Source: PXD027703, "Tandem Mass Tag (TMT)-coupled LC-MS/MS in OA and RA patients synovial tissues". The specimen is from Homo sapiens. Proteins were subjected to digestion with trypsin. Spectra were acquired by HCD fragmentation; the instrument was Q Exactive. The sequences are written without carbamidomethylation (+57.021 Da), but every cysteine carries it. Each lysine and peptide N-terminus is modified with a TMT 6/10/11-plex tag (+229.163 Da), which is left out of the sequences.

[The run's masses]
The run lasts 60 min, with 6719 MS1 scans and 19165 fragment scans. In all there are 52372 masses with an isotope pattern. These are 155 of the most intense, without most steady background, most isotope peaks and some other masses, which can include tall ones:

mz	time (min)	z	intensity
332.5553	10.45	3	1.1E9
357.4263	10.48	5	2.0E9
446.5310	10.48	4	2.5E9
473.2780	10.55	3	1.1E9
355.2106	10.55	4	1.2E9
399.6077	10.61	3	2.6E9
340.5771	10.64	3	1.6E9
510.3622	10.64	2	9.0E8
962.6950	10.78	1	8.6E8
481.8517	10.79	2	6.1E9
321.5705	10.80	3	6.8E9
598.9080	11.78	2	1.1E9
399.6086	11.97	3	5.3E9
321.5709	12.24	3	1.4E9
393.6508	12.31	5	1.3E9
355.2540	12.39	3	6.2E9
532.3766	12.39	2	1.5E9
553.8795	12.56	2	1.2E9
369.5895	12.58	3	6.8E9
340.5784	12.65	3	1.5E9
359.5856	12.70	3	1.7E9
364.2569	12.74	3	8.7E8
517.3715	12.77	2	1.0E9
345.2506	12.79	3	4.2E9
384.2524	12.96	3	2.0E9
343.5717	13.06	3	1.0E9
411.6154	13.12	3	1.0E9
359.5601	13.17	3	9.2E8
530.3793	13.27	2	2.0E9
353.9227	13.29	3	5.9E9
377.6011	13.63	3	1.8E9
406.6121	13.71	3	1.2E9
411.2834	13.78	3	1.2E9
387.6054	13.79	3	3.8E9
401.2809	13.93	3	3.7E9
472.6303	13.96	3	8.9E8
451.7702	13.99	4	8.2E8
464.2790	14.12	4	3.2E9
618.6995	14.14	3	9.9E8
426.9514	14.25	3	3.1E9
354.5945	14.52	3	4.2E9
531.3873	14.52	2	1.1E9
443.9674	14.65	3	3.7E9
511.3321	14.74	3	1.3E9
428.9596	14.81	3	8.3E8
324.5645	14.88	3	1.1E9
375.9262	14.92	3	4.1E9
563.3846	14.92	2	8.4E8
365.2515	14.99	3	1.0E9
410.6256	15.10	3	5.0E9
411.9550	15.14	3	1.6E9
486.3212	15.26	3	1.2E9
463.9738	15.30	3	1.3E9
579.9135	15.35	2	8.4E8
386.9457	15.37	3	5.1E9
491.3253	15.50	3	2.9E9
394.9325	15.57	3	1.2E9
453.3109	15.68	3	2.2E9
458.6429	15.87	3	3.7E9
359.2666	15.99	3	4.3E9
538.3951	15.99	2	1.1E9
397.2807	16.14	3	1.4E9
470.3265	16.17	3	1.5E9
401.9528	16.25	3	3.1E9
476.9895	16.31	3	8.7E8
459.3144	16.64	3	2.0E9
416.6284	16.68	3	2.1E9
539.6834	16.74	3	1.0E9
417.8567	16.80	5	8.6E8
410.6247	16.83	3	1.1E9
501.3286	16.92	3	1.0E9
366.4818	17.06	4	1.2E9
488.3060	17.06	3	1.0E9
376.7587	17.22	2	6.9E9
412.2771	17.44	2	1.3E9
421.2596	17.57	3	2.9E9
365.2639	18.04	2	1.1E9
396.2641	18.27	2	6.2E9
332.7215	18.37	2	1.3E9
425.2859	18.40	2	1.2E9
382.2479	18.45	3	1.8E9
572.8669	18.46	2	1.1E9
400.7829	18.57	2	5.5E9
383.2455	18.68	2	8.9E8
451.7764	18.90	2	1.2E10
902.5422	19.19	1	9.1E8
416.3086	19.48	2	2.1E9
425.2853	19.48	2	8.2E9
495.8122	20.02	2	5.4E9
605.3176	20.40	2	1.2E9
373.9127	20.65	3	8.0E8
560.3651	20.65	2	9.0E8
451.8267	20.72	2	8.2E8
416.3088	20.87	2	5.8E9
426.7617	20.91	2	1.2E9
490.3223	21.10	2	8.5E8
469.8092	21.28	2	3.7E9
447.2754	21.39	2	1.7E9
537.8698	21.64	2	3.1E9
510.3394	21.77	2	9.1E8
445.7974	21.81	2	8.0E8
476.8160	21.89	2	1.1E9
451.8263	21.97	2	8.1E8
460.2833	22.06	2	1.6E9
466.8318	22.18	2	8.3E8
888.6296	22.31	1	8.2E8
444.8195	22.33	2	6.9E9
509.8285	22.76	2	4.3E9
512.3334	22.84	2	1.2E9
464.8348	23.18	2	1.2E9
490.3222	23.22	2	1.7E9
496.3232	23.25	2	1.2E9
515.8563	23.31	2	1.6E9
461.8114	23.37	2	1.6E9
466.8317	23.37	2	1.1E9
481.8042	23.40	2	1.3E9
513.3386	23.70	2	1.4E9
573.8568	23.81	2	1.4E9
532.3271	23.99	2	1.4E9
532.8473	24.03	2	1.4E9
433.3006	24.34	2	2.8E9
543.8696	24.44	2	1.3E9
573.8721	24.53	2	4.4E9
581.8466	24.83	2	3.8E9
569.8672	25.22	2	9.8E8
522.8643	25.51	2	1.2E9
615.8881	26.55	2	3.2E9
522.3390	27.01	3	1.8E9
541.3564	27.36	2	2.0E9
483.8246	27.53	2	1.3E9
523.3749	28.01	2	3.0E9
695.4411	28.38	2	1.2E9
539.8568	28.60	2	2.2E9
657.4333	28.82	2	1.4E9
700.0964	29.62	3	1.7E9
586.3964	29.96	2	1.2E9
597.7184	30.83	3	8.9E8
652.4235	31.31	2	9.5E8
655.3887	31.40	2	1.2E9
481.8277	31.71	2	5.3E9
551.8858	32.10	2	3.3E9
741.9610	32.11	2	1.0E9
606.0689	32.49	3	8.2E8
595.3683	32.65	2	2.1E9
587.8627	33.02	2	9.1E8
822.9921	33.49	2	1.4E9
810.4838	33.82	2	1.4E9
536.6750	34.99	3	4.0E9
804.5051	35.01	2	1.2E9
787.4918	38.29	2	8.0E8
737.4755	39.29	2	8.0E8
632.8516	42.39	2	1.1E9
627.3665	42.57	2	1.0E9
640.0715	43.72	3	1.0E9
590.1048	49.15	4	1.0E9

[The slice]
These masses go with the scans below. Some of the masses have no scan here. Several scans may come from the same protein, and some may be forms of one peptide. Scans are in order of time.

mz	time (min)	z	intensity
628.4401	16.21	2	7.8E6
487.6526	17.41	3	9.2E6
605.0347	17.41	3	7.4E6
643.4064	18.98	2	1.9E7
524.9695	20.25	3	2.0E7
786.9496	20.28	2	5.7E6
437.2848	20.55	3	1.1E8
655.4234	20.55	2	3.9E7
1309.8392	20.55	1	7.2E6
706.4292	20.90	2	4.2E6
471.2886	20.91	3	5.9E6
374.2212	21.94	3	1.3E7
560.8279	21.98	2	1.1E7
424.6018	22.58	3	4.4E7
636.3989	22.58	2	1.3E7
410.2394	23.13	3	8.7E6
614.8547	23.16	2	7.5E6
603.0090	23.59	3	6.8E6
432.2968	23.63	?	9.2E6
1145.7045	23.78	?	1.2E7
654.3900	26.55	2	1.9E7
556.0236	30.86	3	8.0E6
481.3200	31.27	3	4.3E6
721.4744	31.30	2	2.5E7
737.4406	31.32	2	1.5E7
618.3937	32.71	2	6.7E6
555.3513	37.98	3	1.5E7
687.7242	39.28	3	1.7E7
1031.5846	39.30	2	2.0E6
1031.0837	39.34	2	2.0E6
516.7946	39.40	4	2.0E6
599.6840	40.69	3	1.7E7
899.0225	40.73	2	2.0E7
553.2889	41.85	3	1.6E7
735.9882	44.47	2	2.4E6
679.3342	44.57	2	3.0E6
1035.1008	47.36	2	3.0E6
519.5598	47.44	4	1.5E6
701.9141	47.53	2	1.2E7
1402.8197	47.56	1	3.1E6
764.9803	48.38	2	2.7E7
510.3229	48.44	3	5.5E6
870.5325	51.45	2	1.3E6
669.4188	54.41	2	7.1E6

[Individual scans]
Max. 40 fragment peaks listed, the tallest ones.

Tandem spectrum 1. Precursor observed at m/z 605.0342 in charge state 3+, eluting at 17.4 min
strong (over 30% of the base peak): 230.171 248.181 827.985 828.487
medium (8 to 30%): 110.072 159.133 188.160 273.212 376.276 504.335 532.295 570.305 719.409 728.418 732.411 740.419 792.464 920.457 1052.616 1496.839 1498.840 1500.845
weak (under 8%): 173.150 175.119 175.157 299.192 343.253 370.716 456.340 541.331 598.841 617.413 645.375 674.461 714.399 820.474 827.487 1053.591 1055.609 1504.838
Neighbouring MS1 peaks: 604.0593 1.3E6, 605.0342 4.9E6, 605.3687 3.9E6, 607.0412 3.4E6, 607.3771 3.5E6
Proposed peptide: SYLMN(deam)KLAGK
Probability: 40%
Source protein: Guanylate-binding protein 1 (GBP1, P32455) (or a close relative), if the peptide is right
Explained peaks: y1 376.276 | y3 504.335 | y4 617.413 | b6++ 598.841 | b9++ 719.409 | tag ion 230.171

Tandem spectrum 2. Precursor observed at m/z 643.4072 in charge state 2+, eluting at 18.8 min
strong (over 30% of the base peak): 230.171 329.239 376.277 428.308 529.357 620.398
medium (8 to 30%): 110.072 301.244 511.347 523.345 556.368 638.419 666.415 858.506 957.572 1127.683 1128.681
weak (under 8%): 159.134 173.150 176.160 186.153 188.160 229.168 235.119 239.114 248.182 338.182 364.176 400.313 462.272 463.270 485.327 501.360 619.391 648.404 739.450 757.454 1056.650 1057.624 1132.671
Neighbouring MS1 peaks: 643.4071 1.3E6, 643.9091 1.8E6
Proposed peptide: VVTHPFK
Probability: 99%
Source protein: NADPH oxidase 2 (CYBB, P04839)
Explained peaks: y1 376.277 | y2 523.345 | y3 620.398 | y4 757.454 | y5 858.506 | y6 957.572 | b1 329.239 | b2 428.308 | b3 529.357 | b4 666.415 | y4-H2O 739.450 | b3-H2O 511.347 | b4-H2O 648.404 | a1 301.244 | a2 400.313 | a3 501.360 | a4 638.419 | internal HP 235.119 | internal TH 239.114 | internal VTH 338.182 | imm. H 110.072 | tag ion 230.171

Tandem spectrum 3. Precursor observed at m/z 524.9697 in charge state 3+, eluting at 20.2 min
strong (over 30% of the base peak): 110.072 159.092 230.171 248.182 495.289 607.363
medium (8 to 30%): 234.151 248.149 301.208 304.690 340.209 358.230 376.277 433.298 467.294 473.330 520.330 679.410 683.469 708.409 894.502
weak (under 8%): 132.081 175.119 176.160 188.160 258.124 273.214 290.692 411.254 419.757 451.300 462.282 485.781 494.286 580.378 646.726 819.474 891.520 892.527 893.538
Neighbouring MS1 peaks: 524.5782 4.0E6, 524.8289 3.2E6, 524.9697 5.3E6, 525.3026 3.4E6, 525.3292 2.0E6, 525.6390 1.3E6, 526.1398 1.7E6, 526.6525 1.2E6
Proposed peptide: AGHIAWTSSGK
Probability: 99%
Source protein: Apolipoprotein B-100 (APOB, P04114)
Explained peaks: y1 376.277 | y2 433.298 | y3 520.330 | y4 607.363 | y5 708.409 | b1 301.208 | b2 358.230 | b3 495.289 | b3++ 248.149 | b4++ 304.690 | b5 679.410 | b5++ 340.209 | a1 273.214 | a3 467.294 | internal AW 258.124 | imm. H 110.072 | imm. W 159.092 | tag ion 230.171

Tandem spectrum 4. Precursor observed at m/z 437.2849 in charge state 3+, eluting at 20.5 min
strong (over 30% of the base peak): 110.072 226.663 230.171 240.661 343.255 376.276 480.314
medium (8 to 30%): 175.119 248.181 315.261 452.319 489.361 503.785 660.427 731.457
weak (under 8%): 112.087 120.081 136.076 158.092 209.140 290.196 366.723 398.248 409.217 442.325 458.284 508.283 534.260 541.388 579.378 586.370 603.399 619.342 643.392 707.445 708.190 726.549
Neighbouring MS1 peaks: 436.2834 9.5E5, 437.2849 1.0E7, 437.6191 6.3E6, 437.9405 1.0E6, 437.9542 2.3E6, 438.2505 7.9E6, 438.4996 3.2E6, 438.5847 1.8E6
Proposed peptide: LHVAGNLK
Probability: 99%
Source protein: Apolipoprotein B-100 (APOB, P04114)
Explained peaks: y1 376.276 | y2 489.361 | y3 603.399 | y4 660.427 | y5 731.457 | b1 343.255 | b2 480.314 | b2++ 240.661 | b3 579.378 | b3++ 290.196 | b5 707.445 | y3-NH3 586.370 | y4-NH3 643.392 | a1 315.261 | a2 452.319 | imm. H 110.072 | tag ion 230.171

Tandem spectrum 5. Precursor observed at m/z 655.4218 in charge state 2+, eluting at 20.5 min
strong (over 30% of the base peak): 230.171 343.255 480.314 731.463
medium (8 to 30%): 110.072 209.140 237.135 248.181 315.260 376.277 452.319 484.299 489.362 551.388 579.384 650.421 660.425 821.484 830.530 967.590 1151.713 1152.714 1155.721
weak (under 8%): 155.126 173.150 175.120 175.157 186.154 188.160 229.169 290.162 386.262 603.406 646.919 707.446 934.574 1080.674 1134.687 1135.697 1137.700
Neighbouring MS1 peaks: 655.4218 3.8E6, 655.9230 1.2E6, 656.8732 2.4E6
The same neutral mass as scan 4, in a different charge state and at about the same time. Recurring here: that scan's b2, b3, b5, y1, y2, y3, y4 and y5.
Proposed peptide: LHVAGNLK
Probability: 99%
Source protein: Apolipoprotein B-100 (APOB, P04114)
Explained peaks: y1 376.277 | y2 489.362 | y3 603.406 | y4 660.425 | y5 731.463 | y6 830.530 | y7 967.590 | y7++ 484.299 | b1 343.255 | b2 480.314 | b3 579.384 | b4 650.421 | b5 707.446 | b6 821.484 | b7 934.574 | a1 315.260 | a2 452.319 | a3 551.388 | internal HV-CO 209.140 | internal HV 237.135 | imm. H 110.072 | tag ion 230.171

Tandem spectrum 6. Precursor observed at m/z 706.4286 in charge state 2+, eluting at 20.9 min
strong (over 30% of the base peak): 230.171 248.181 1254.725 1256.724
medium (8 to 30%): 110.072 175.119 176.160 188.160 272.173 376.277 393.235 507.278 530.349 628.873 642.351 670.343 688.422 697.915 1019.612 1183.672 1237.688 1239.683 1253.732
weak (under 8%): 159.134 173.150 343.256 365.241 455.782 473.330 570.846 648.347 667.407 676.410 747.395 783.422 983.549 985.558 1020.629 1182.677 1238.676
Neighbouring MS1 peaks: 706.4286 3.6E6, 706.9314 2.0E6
Proposed peptide: YNYLKPR
Probability: 99%
Source protein: ATP synthase F(0) complex subunit e, mitochondrial (ATP5ME, P56385)
Explained peaks: y1 175.119 | y2 272.173 | y6 1019.612 | b1 393.235 | b2 507.278 | b3 670.343 | b4 783.422 | b5++ 570.846 | a1 365.241 | a3 642.351 | precursor-NH3++ 697.915 | tag ion 230.171

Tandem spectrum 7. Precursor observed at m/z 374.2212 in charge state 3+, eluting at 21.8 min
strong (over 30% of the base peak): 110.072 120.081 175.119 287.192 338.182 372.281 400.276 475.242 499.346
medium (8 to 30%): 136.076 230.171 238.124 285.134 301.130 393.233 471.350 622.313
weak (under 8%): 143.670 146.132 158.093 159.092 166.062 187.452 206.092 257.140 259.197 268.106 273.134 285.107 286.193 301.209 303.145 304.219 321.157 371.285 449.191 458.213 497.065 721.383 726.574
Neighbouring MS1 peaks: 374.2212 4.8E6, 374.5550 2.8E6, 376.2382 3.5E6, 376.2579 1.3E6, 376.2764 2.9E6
Proposed peptide: GIVFHYR
Probability: 99%
Source protein: Aggrecan core protein (ACAN, P16112)
Explained peaks: y1 175.119 | y2 338.182 | y3 475.242 | y3++ 238.124 | y4 622.313 | y5 721.383 | b1 287.192 | b2 400.276 | b3 499.346 | y1-NH3 158.093 | y2-NH3 321.157 | y3-NH3 458.213 | y4-NH3++ 303.145 | a1 259.197 | a2 372.281 | a3 471.350 | internal FH-CO 257.140 | internal HY-CO 273.134 | internal FH 285.134 | internal HY 301.130 | imm. H 110.072 | imm. F 120.081 | imm. Y 136.076 | tag ion 230.171

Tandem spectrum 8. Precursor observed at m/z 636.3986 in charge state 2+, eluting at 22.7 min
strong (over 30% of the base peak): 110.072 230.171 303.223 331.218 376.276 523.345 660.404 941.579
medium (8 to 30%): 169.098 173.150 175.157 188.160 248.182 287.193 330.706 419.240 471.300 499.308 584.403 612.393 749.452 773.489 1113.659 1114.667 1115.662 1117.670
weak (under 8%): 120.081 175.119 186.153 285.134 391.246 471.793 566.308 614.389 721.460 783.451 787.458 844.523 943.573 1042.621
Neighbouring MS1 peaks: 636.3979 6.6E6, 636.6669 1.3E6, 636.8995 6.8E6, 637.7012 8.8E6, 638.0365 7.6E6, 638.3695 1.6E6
Proposed peptide: TPALHFK
Probability: 99%
Source protein: Apolipoprotein B-100 (APOB, P04114)
Explained peaks: y1 376.276 | y2 523.345 | y3 660.404 | y4 773.489 | y5 844.523 | y6 941.579 | b1 331.218 | b3 499.308 | b4 612.393 | b5 749.452 | a1 303.223 | a5 721.460 | internal PA 169.098 | internal HF 285.134 | internal PALH 419.240 | internal PALHF 566.308 | imm. H 110.072 | imm. F 120.081 | tag ion 230.171

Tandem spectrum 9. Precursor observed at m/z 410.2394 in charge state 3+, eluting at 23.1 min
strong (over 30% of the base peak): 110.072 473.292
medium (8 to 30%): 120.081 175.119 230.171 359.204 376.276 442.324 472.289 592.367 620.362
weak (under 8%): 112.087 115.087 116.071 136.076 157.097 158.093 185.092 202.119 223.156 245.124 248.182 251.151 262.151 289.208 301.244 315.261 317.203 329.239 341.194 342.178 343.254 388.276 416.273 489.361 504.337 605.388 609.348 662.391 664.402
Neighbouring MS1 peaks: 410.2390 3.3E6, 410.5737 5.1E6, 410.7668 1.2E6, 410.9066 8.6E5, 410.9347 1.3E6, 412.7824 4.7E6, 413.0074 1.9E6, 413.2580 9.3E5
Proposed peptide: SVGFHLPSR
Probability: 99%
Source protein: Apolipoprotein B-100 (APOB, P04114)
Explained peaks: y1 175.119 | y2 262.151 | y3 359.204 | y4 472.289 | y5 609.348 | b1 317.203 | b2 416.273 | b3 473.292 | b4 620.362 | y1-NH3 158.093 | y2-NH3 245.124 | y3-H2O 341.194 | y3-NH3 342.178 | a1 289.208 | a2 388.276 | a4 592.367 | internal VG 157.097 | internal PS 185.092 | internal HL-CO 223.156 | internal HL 251.151 | imm. H 110.072 | imm. R-NH3 112.087 | imm. F 120.081 | tag ion 230.171

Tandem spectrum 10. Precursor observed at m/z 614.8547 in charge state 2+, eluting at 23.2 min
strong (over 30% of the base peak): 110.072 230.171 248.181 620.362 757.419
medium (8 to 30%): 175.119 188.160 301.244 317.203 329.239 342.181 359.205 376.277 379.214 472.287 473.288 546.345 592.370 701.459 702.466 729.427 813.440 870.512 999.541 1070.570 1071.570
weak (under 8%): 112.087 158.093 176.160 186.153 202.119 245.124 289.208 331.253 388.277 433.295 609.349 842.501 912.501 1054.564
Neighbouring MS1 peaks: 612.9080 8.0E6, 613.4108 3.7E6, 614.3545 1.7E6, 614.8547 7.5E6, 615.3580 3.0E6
The same neutral mass as scan 9, at another charge and at about the same time. Recurring here: that scan's b1, b3, b4, y1, y3, y4 and y5.
Proposed peptide: SVGFHLPSR
Probability: 99%
Source protein: Apolipoprotein B-100 (APOB, P04114)
Explained peaks: y1 175.119 | y3 359.205 | y4 472.287 | y5 609.349 | y7 813.440 | y8 912.501 | b1 317.203 | b3 473.288 | b4 620.362 | b5 757.419 | b5++ 379.214 | b6 870.512 | y1-NH3 158.093 | y2-NH3 245.124 | y3-NH3 342.181 | a1 289.208 | a2 388.277 | a4 592.370 | a5 729.427 | imm. H 110.072 | imm. R-NH3 112.087 | tag ion 230.171

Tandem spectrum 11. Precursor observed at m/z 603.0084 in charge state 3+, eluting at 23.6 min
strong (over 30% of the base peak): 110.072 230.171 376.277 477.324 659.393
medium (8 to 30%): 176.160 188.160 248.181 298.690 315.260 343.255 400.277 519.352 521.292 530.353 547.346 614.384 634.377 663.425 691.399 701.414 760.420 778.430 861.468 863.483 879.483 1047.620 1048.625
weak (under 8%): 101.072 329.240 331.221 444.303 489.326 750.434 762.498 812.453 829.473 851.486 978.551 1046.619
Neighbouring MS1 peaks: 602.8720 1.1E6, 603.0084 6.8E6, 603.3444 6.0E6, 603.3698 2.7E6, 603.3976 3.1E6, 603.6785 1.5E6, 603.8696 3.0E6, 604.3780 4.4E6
Proposed peptide: GFSLGSTVQSHTK
Probability: 99%
Source protein: Guanylate-binding protein 1 (GBP1, P32455)
Explained peaks: y1 376.277 | y2 477.324 | y3 614.384 | y4 701.414 | y5 829.473 | b3 521.292 | b4 634.377 | b5 691.399 | b6 778.430 | b7 879.483 | b8 978.551 | y3-H2O++ 298.690 | y5-NH3 812.453 | b6-H2O 760.420 | b7-H2O 861.468 | a6 750.434 | a7 851.486 | imm. Q 101.072 | imm. H 110.072 | tag ion 230.171

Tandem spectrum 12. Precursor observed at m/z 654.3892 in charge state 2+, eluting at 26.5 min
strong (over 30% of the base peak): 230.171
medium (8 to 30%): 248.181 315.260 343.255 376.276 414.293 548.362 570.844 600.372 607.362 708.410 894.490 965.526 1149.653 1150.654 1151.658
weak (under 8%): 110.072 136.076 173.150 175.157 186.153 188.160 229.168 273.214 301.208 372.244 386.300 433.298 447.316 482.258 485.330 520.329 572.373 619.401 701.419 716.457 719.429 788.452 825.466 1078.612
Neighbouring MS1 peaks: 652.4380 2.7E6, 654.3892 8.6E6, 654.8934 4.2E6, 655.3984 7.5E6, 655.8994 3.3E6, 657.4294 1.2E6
Against scan 3, the neutral mass is about 265.12 Da lighter. The peaks in common include that scan's y1, y2, y3, y4 and y5. Shifted by that mass: that scan's b5 to 414.293 (b2 here).
Proposed peptide: IAWTSSGK
Probability: 99%
Source protein: Apolipoprotein B-100 (APOB, P04114)
Explained peaks: y1 376.276 | y2 433.298 | y3 520.329 | y4 607.362 | y5 708.410 | y6 894.490 | y7 965.526 | b1 343.255 | b2 414.293 | b3 600.372 | b4 701.419 | b5 788.452 | a1 315.260 | a2 386.300 | a3 572.373 | tag ion 230.171

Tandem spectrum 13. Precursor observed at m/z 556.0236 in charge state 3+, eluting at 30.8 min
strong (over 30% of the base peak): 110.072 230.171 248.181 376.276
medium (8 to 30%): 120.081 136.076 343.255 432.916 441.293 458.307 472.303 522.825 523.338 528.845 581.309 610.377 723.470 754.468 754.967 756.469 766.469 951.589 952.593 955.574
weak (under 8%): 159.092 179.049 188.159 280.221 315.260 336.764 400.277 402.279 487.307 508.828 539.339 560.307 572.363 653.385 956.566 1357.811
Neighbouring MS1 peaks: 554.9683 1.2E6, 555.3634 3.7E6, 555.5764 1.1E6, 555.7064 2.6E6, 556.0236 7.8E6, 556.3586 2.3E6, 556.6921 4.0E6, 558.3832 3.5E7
Proposed peptide: KLNELSFK
Probability: 98%
Source protein: Apolipoprotein B-100 (APOB, P04114)
Explained peaks: y1 376.276 | y3 610.377 | b4++ 472.303 | b5++ 528.845 | b6++ 572.363 | imm. F 120.081 | tag ion 230.171

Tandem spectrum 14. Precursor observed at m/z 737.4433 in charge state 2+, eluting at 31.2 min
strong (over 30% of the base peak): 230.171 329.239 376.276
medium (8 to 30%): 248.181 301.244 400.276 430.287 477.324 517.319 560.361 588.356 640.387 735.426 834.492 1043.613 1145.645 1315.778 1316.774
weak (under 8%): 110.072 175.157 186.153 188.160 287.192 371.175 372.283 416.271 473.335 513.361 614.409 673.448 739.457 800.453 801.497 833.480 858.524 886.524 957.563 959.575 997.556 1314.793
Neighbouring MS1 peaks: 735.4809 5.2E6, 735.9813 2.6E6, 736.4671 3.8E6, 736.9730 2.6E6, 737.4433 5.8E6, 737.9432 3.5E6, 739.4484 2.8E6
Proposed peptide: VSTAFVYTK
Probability: 99%
Source protein: Apolipoprotein B-100 (APOB, P04114)
Explained peaks: y1 376.276 | y2 477.324 | y3 640.387 | y4 739.457 | y5 886.524 | y6 957.563 | y8 1145.645 | b1 329.239 | b2 416.271 | b3 517.319 | b4 588.356 | b5 735.426 | b6 834.492 | b7 997.556 | a1 301.244 | a4 560.361 | tag ion 230.171

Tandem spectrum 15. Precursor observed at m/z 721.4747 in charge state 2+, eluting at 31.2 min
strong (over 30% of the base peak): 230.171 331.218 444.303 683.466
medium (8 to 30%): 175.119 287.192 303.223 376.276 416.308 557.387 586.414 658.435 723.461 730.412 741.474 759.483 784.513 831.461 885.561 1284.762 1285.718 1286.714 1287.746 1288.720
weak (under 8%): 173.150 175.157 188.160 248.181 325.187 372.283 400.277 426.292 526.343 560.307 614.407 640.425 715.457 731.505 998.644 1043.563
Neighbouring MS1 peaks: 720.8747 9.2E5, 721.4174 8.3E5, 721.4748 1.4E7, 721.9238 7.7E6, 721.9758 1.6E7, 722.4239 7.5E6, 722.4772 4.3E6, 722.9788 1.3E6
Proposed peptide: TIITTPPLK
Probability: 99%
Source protein: Apolipoprotein B-100 (APOB, P04114)
Explained peaks: y1 376.276 | y3 586.414 | y4 683.466 | y5 784.513 | y6 885.561 | y7 998.644 | b1 331.218 | b2 444.303 | b3 557.387 | b4 658.435 | b5 759.483 | b2-H2O 426.292 | b4-H2O 640.425 | b5-H2O 741.474 | a1 303.223 | a2 416.308 | tag ion 230.171

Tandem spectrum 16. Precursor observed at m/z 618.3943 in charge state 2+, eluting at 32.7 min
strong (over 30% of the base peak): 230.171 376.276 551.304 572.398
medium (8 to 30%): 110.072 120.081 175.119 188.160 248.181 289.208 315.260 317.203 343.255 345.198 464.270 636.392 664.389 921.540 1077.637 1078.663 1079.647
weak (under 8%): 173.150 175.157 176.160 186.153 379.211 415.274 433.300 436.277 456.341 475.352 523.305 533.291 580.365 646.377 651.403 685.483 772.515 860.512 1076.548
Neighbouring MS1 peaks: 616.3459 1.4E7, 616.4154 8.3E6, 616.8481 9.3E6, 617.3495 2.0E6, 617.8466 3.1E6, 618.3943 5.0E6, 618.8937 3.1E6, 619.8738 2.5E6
Proposed peptide: SFSIPVK
Probability: 99%
Source protein: Apolipoprotein B-100 (APOB, P04114)
Explained peaks: y1 376.276 | y3 572.398 | y4 685.483 | y5 772.515 | b1 317.203 | b2 464.270 | b3 551.304 | b4 664.389 | b6 860.512 | b3-H2O 533.291 | b4-H2O 646.377 | a1 289.208 | a2 436.277 | a3 523.305 | a4 636.392 | imm. F 120.081 | tag ion 230.171

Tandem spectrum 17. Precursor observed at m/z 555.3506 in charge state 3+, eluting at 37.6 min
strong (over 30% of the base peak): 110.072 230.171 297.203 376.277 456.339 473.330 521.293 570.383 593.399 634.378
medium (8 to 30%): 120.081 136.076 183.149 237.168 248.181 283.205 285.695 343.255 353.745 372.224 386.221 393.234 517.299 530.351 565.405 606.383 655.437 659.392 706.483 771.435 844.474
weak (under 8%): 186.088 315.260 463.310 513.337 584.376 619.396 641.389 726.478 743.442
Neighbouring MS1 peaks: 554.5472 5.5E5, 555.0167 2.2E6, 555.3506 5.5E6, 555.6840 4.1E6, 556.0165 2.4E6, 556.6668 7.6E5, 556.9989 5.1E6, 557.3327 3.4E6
Proposed peptide: YQIHIPLPPK
Probability: 90%
Source protein: 26S proteasome regulatory subunit 7 (PSMC2, P35998)
Explained peaks: y1 376.277 | y2 473.330 | y2++ 237.168 | y3 570.383 | y3++ 285.695 | b1 393.234 | b2 521.293 | b3 634.378 | b4 771.435 | b4++ 386.221 | a3 606.383 | a4 743.442 | imm. H 110.072 | imm. Y 136.076 | tag ion 230.171
Probable co-eluting peptide: ILHLLGQEGPK [z=3] - b2 456.339 | y3 530.351 | b3 593.399 | y4 659.392 | b4 706.483 | y6 844.474

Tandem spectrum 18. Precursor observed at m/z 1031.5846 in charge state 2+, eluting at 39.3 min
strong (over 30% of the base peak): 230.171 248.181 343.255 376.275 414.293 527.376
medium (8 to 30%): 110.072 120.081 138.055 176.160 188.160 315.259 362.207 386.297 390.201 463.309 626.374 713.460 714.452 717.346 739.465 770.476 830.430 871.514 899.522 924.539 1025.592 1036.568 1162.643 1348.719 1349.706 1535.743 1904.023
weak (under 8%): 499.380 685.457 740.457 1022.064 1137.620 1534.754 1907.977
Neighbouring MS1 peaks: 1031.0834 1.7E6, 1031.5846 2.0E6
Proposed peptide: LALWGEHTGQLYSK selected as M+1
Probability: 99%
Source protein: Apolipoprotein B-100 (APOB, P04114)
Explained peaks: y1 376.275 | y2 463.309 | y3 626.374 | y4 739.465 | y6 924.539 | y7 1025.592 | y8 1162.643 | y10 1348.719 | b1 343.255 | b2 414.293 | b3 527.376 | b4 713.460 | b5 770.476 | b6 899.522 | b7 1036.568 | b8 1137.620 | a1 315.259 | a2 386.297 | a3 499.380 | a4 685.457 | precursor-H2O++ 1022.064 | imm. H 110.072 | tag ion 230.171

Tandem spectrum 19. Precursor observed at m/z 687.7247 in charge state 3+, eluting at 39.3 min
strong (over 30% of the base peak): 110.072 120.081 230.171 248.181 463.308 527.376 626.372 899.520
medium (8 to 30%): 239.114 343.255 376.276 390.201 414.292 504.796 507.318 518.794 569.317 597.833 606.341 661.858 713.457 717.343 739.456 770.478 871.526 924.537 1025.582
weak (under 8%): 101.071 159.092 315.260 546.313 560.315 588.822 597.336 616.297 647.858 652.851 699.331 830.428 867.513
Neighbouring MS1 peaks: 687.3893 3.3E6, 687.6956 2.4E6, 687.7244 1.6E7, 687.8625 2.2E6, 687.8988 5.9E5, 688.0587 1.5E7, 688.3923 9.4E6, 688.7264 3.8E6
Proposed peptide: LALWGEHTGQLYSK
Probability: 99%
Source protein: Apolipoprotein B-100 (APOB, P04114)
Explained peaks: y1 376.276 | y2 463.308 | y3 626.372 | y4 739.456 | y5 867.513 | y6 924.537 | y7 1025.582 | b1 343.255 | b2 414.292 | b3 527.376 | b4 713.457 | b5 770.478 | b6 899.520 | b7++ 518.794 | b8++ 569.317 | b9++ 597.833 | b10++ 661.858 | b8-H2O++ 560.315 | b9-H2O++ 588.822 | b10-H2O++ 652.851 | a1 315.260 | a6 871.526 | internal HT 239.114 | imm. Q 101.071 | imm. H 110.072 | imm. W 159.092 | tag ion 230.171

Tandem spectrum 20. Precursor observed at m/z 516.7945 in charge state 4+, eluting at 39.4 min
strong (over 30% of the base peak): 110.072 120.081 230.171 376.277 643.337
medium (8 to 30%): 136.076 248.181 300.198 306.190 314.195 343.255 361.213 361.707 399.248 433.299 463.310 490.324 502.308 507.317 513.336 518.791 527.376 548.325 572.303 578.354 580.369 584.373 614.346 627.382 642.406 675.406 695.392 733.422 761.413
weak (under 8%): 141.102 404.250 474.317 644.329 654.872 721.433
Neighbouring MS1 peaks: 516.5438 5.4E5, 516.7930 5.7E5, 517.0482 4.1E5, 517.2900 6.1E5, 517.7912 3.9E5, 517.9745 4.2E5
Proposed peptide: LALWGEHTGQLYSK selected as M+3
Probability: 35%
Runners-up: LALWGEHTGQ(deam)LYSK selected as M+2 (confidence 10%)
Deamidation and a 13C precursor both add about 1 Da.
Source protein: Apolipoprotein B-100 (APOB, P04114), if the peptide is right
Explained peaks, taking the likeliest candidate: y1 376.277 | y2 463.310 | b1 343.255 | b3 527.376 | b7++ 518.791 | imm. H 110.072 | imm. Y 136.076 | tag ion 230.171

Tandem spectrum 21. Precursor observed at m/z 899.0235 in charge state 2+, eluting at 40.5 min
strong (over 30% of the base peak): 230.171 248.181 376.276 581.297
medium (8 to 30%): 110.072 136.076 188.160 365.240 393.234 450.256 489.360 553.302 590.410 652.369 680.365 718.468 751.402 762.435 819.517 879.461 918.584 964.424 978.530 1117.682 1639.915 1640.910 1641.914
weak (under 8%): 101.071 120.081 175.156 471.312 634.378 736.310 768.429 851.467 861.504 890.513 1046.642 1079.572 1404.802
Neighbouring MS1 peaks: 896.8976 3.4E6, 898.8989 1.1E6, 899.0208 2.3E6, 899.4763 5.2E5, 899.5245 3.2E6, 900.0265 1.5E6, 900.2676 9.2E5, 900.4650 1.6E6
Proposed peptide: YGMVAQVTQTLK
Probability: 99%
Source protein: Apolipoprotein B-100 (APOB, P04114)
Explained peaks: y1 376.276 | y2 489.360 | y3 590.410 | y4 718.468 | y5 819.517 | y6 918.584 | y7 1046.642 | y8 1117.682 | y11 1404.802 | b1 393.234 | b2 450.256 | b3 581.297 | b4 680.365 | b5 751.402 | b6 879.461 | b7 978.530 | b8 1079.572 | a1 365.240 | a3 553.302 | a4 652.369 | a6 851.467 | precursor-NH3++ 890.513 | imm. Q 101.071 | imm. Y 136.076 | tag ion 230.171

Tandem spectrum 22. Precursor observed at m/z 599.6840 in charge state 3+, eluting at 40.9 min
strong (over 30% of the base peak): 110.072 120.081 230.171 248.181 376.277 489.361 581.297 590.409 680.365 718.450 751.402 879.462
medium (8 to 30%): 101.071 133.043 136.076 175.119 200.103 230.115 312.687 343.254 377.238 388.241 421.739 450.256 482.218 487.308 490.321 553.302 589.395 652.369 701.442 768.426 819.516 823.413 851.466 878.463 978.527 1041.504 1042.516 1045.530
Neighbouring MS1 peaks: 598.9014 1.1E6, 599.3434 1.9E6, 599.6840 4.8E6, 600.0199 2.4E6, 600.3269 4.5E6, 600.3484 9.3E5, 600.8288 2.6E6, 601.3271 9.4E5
The same neutral mass as scan 21, at another charge and at about the same time. The peaks in common include that scan's b4, b5, b6, b7, y1, y2, y3 and y5.
Proposed peptide: YGMVAQVTQTLK
Probability: 99%
Source protein: Apolipoprotein B-100 (APOB, P04114)
Explained peaks: y1 376.277 | y2 489.361 | y3 590.409 | y5 819.516 | b2 450.256 | b3 581.297 | b4 680.365 | b5 751.402 | b6 879.462 | b7 978.527 | y4-NH3 701.442 | a3 553.302 | a4 652.369 | a6 851.466 | internal AQ 200.103 | internal TQ 230.115 | imm. Q 101.071 | imm. Y 136.076 | tag ion 230.171

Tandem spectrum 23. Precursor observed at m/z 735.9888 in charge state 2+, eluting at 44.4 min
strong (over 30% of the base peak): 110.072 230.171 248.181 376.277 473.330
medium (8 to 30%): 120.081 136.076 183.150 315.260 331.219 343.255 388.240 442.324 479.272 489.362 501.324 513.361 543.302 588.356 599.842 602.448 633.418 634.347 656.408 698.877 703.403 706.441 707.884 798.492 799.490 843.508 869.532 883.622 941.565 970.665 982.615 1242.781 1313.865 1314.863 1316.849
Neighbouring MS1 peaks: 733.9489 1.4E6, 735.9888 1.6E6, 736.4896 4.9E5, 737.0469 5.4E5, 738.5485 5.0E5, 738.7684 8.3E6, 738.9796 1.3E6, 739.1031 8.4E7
Proposed peptide: TGISPLALIK
Probability: 99%
Source protein: Apolipoprotein B-100 (APOB, P04114)
Explained peaks: y1 376.277 | y2 489.362 | y3 602.448 | y6 883.622 | b1 331.219 | b2 388.240 | b3 501.324 | b4 588.356 | b6 798.492 | b7 869.532 | b8 982.615 | a3 473.330 | tag ion 230.171

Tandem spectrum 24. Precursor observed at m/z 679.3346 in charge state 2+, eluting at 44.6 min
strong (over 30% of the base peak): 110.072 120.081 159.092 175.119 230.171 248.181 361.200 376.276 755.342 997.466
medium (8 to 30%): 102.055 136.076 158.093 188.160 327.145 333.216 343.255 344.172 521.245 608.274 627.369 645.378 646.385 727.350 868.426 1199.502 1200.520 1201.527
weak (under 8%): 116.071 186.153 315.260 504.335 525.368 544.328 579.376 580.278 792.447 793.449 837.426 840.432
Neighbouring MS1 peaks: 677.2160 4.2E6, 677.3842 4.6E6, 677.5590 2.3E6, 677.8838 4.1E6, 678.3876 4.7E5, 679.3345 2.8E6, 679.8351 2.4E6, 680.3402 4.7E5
Proposed peptide: MCSFLEWR
Probability: 99%
Source protein: AP-1 complex subunit sigma-1A (AP1S1, P61966) (or a close relative)
Explained peaks: y1 175.119 | y2 361.200 | y6 837.426 | b2 521.245 | b3 608.274 | b4 755.342 | b5 868.426 | b6 997.466 | y1-NH3 158.093 | y2-NH3 344.172 | a1 333.216 | a3 580.278 | a4 727.350 | a5 840.432 | imm. E 102.055 | imm. F 120.081 | imm. W 159.092 | tag ion 230.171

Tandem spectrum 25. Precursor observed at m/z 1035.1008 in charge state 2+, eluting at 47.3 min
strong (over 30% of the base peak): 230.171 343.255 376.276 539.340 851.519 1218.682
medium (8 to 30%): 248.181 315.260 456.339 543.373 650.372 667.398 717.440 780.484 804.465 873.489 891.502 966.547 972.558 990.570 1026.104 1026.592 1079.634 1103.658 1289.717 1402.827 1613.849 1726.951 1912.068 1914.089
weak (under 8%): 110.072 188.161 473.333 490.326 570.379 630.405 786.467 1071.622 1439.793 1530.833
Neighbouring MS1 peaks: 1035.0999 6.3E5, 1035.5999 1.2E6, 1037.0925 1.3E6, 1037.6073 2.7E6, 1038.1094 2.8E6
Proposed peptide: LLSSSSSVIDALQYK
Probability: 99%
Source protein: Apolipoprotein B-100 (APOB, P04114)
Explained peaks: y1 376.276 | y2 539.340 | y3 667.398 | y4 780.484 | y5 851.519 | y6 966.547 | y7 1079.634 | y11 1439.793 | y13 1613.849 | y14 1726.951 | b1 343.255 | b2 456.339 | b3 543.373 | b4 630.405 | b5 717.440 | b6 804.465 | b7 891.502 | b8 990.570 | b9 1103.658 | b10 1218.682 | b11 1289.717 | y3-NH3 650.372 | b6-H2O 786.467 | b7-H2O 873.489 | b8-H2O 972.558 | a1 315.260 | precursor-H2O++ 1026.104 | precursor-NH3++ 1026.592 | tag ion 230.171

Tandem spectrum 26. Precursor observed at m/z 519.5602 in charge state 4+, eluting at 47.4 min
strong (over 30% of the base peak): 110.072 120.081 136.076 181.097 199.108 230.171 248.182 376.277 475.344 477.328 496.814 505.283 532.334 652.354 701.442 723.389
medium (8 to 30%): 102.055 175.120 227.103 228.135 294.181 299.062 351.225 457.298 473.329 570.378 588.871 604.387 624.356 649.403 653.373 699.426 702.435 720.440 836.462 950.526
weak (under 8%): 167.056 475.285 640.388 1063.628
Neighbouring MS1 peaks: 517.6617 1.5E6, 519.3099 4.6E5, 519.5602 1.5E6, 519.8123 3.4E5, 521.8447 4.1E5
Proposed peptide: TSSFALNLPTLPEVK
Probability: 99%
Source protein: Apolipoprotein B-100 (APOB, P04114)
Explained peaks: y1 376.277 | y2 475.344 | y3 604.387 | y4 701.442 | y4++ 351.225 | b3 505.283 | b4 652.354 | b5 723.389 | b7 950.526 | y3-NH3++ 294.181 | a4 624.356 | internal PT-H2O 181.097 | internal PT 199.108 | internal PE 227.103 | internal LN 228.135 | imm. E 102.055 | imm. F 120.081 | tag ion 230.171

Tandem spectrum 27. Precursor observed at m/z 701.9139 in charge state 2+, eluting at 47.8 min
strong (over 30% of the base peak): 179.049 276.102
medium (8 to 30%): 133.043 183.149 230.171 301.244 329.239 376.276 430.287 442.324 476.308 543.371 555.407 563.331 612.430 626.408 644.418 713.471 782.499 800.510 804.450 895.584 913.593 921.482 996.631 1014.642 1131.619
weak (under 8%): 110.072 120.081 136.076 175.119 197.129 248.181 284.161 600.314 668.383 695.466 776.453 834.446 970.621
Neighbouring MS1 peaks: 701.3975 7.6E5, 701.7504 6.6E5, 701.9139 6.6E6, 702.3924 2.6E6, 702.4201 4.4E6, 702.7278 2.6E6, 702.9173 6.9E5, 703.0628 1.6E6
Proposed peptide: VLLGTSLTIPC
Probability: 99%
Source protein: Aggrecan core protein (ACAN, P16112)
Explained peaks: y1 179.049 | y2 276.102 | b1 329.239 | b2 442.324 | b3 555.407 | b4 612.430 | b5 713.471 | b6 800.510 | b7 913.593 | b8 1014.642 | b5-H2O 695.466 | b6-H2O 782.499 | b7-H2O 895.584 | b8-H2O 996.631 | a1 301.244 | imm. C(cam) 133.043 | tag ion 230.171

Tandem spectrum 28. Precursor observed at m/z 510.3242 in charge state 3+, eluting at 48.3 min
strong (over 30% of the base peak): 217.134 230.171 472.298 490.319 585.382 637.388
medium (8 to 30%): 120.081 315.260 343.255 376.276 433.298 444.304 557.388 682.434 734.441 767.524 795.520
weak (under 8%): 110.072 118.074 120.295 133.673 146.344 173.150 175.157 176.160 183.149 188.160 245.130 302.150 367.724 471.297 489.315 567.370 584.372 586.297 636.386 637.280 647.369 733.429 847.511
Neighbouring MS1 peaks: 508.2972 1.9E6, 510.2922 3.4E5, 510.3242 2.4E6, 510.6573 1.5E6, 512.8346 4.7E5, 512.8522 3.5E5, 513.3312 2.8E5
Proposed peptide: IEIPLPFGGK
Probability: 99%
Source protein: Apolipoprotein B-100 (APOB, P04114)
Explained peaks: y1 376.276 | y2 433.298 | y3 490.319 | y4 637.388 | y5 734.441 | y5++ 367.724 | b1 343.255 | b2 472.298 | b3 585.382 | b4 682.434 | b5 795.520 | b3-H2O 567.370 | a1 315.260 | a2 444.304 | a3 557.388 | a5 767.524 | internal PF-CO 217.134 | internal PF 245.130 | internal PFG 302.150 | imm. F 120.081 | tag ion 230.171

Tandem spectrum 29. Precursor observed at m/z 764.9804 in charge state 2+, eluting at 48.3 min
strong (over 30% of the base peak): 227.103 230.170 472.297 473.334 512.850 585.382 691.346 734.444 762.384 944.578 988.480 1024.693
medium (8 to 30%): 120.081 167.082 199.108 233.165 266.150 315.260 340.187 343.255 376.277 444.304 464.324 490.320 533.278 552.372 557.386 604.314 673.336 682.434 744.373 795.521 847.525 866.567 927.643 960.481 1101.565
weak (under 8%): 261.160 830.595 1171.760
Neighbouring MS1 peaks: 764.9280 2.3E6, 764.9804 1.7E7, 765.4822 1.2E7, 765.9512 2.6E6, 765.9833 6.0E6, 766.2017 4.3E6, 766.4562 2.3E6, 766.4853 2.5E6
The same neutral mass as scan 28, at another charge and at about the same time. Recurring here: scan 28's b1, b2, b3, b4, b5, y1, y3 and y5.
Proposed peptide: IEIPLPFGGK
Probability: 99%
Source protein: Apolipoprotein B-100 (APOB, P04114)
Explained peaks: y1 376.277 | y3 490.320 | y5 734.444 | y6 847.525 | y7 944.578 | b1 343.255 | b2 472.297 | b3 585.382 | b4 682.434 | b5 795.521 | a1 315.260 | a2 444.304 | a3 557.386 | internal EIP 340.187 | imm. F 120.081 | tag ion 230.170

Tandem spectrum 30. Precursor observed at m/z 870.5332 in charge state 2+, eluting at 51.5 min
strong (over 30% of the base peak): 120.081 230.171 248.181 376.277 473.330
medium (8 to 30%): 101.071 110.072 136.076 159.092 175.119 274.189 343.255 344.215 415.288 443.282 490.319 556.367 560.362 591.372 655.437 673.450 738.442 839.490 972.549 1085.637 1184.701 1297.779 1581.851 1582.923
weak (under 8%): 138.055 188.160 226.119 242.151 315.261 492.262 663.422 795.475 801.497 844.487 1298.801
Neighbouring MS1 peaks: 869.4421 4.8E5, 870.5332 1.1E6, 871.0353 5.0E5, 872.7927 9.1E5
Proposed peptide: NVIVLQTVLQEVR
Probability: 99%
Source protein: Exosome complex exonuclease RRP44 (DIS3, Q9Y2L1)
Explained peaks: y1 175.119 | y2 274.189 | y7 844.487 | y8 972.549 | y9 1085.637 | y10 1184.701 | y11 1297.779 | b1 344.215 | b2 443.282 | b3 556.367 | b4 655.437 | a2 415.288 | imm. Q 101.071 | tag ion 230.171

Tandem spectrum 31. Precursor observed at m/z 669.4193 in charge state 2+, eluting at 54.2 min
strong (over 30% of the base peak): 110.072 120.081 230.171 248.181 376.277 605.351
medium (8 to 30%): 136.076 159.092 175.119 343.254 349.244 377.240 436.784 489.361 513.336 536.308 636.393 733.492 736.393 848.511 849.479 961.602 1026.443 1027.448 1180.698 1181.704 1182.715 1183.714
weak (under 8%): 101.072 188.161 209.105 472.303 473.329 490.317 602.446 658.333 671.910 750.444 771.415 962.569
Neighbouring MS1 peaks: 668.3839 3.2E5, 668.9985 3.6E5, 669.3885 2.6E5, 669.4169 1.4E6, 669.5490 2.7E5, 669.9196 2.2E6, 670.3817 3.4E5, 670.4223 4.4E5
Proposed peptide: FLDMLIK
Probability: 99%
Source protein: Apolipoprotein B-100 (APOB, P04114)
Explained peaks: y1 376.277 | y2 489.361 | y3 602.446 | y4 733.492 | y5 848.511 | y6 961.602 | b1 377.240 | b3 605.351 | b4 736.393 | b5 849.479 | b6 962.569 | a1 349.244 | imm. F 120.081 | tag ion 230.171

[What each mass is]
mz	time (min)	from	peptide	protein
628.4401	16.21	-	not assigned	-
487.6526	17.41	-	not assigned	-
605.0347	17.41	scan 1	SYLMN(deam)KLAGK (only a guess)	GBP1 (or a close relative), if the peptide is right
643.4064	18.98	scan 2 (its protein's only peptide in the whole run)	VVTHPFK	CYBB (rests on one peptide)
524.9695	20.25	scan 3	AGHIAWTSSGK	APOB
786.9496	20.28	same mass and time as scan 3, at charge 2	AGHIAWTSSGK	APOB
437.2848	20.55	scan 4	LHVAGNLK	APOB
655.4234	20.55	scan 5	LHVAGNLK	APOB
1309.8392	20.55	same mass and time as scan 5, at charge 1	LHVAGNLK	APOB
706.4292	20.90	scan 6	YNYLKPR	ATP5ME
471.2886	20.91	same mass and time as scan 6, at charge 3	YNYLKPR	ATP5ME
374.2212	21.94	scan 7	GIVFHYR	ACAN
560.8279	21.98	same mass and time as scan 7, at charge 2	GIVFHYR	ACAN
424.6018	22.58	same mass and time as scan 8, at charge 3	TPALHFK	APOB
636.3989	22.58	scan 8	TPALHFK	APOB
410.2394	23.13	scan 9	SVGFHLPSR	APOB
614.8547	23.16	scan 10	SVGFHLPSR	APOB
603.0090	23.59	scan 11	GFSLGSTVQSHTK	GBP1
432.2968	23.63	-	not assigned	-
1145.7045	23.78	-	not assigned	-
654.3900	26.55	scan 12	IAWTSSGK	APOB
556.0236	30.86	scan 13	KLNELSFK	APOB
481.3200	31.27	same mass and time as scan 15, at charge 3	TIITTPPLK	APOB
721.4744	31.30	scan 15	TIITTPPLK	APOB
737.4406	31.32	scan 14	VSTAFVYTK	APOB
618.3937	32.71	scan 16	SFSIPVK	APOB
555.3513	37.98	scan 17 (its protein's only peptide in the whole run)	YQIHIPLPPK	PSMC2 (rests on one peptide)
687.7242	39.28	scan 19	LALWGEHTGQLYSK	APOB
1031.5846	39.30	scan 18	LALWGEHTGQLYSK selected as M+1	APOB
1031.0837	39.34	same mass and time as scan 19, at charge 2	LALWGEHTGQLYSK	APOB
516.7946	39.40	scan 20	LALWGEHTGQLYSK selected as M+3 (only a guess)	APOB, if the peptide is right
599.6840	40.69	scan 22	YGMVAQVTQTLK	APOB
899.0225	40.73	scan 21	YGMVAQVTQTLK	APOB
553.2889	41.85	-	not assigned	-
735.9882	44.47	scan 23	TGISPLALIK	APOB
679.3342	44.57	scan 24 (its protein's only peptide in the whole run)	MCSFLEWR	AP1S1 (or a close relative) (rests on one peptide)
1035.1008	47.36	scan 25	LLSSSSSVIDALQYK	APOB
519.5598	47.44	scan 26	TSSFALNLPTLPEVK	APOB
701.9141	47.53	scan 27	VLLGTSLTIPC	ACAN
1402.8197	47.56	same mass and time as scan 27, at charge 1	VLLGTSLTIPC	ACAN
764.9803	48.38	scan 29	IEIPLPFGGK	APOB
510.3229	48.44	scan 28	IEIPLPFGGK	APOB
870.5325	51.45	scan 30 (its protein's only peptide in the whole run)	NVIVLQTVLQEVR	DIS3 (rests on one peptide)
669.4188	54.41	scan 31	FLDMLIK	APOB

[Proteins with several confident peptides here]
- Scans 3, 4, 5, 8, 9, 10, 12, 13, 14, 15, 16, 18, 19, 21, 22, 23, 25, 26, 28, 29 and 31: 16 peptides of Apolipoprotein B-100 (APOB, P04114). These scans cover residues 220-229, 276-287, 1296-1305, 1318-1333, 1821-1828, 1917-1930, 2403-2410, 2419-2425, 2916-2926, 3140-3148, 3366-3380, 3704-3712, 3718-3724 and 3776-3790 of its 4563 residues. Scan 20 may belong here too.
- Scans 7 and 27: 2 peptides of Aggrecan core protein (ACAN, P16112). These scans cover residues 41-51 and 152-158 of its 2530 residues.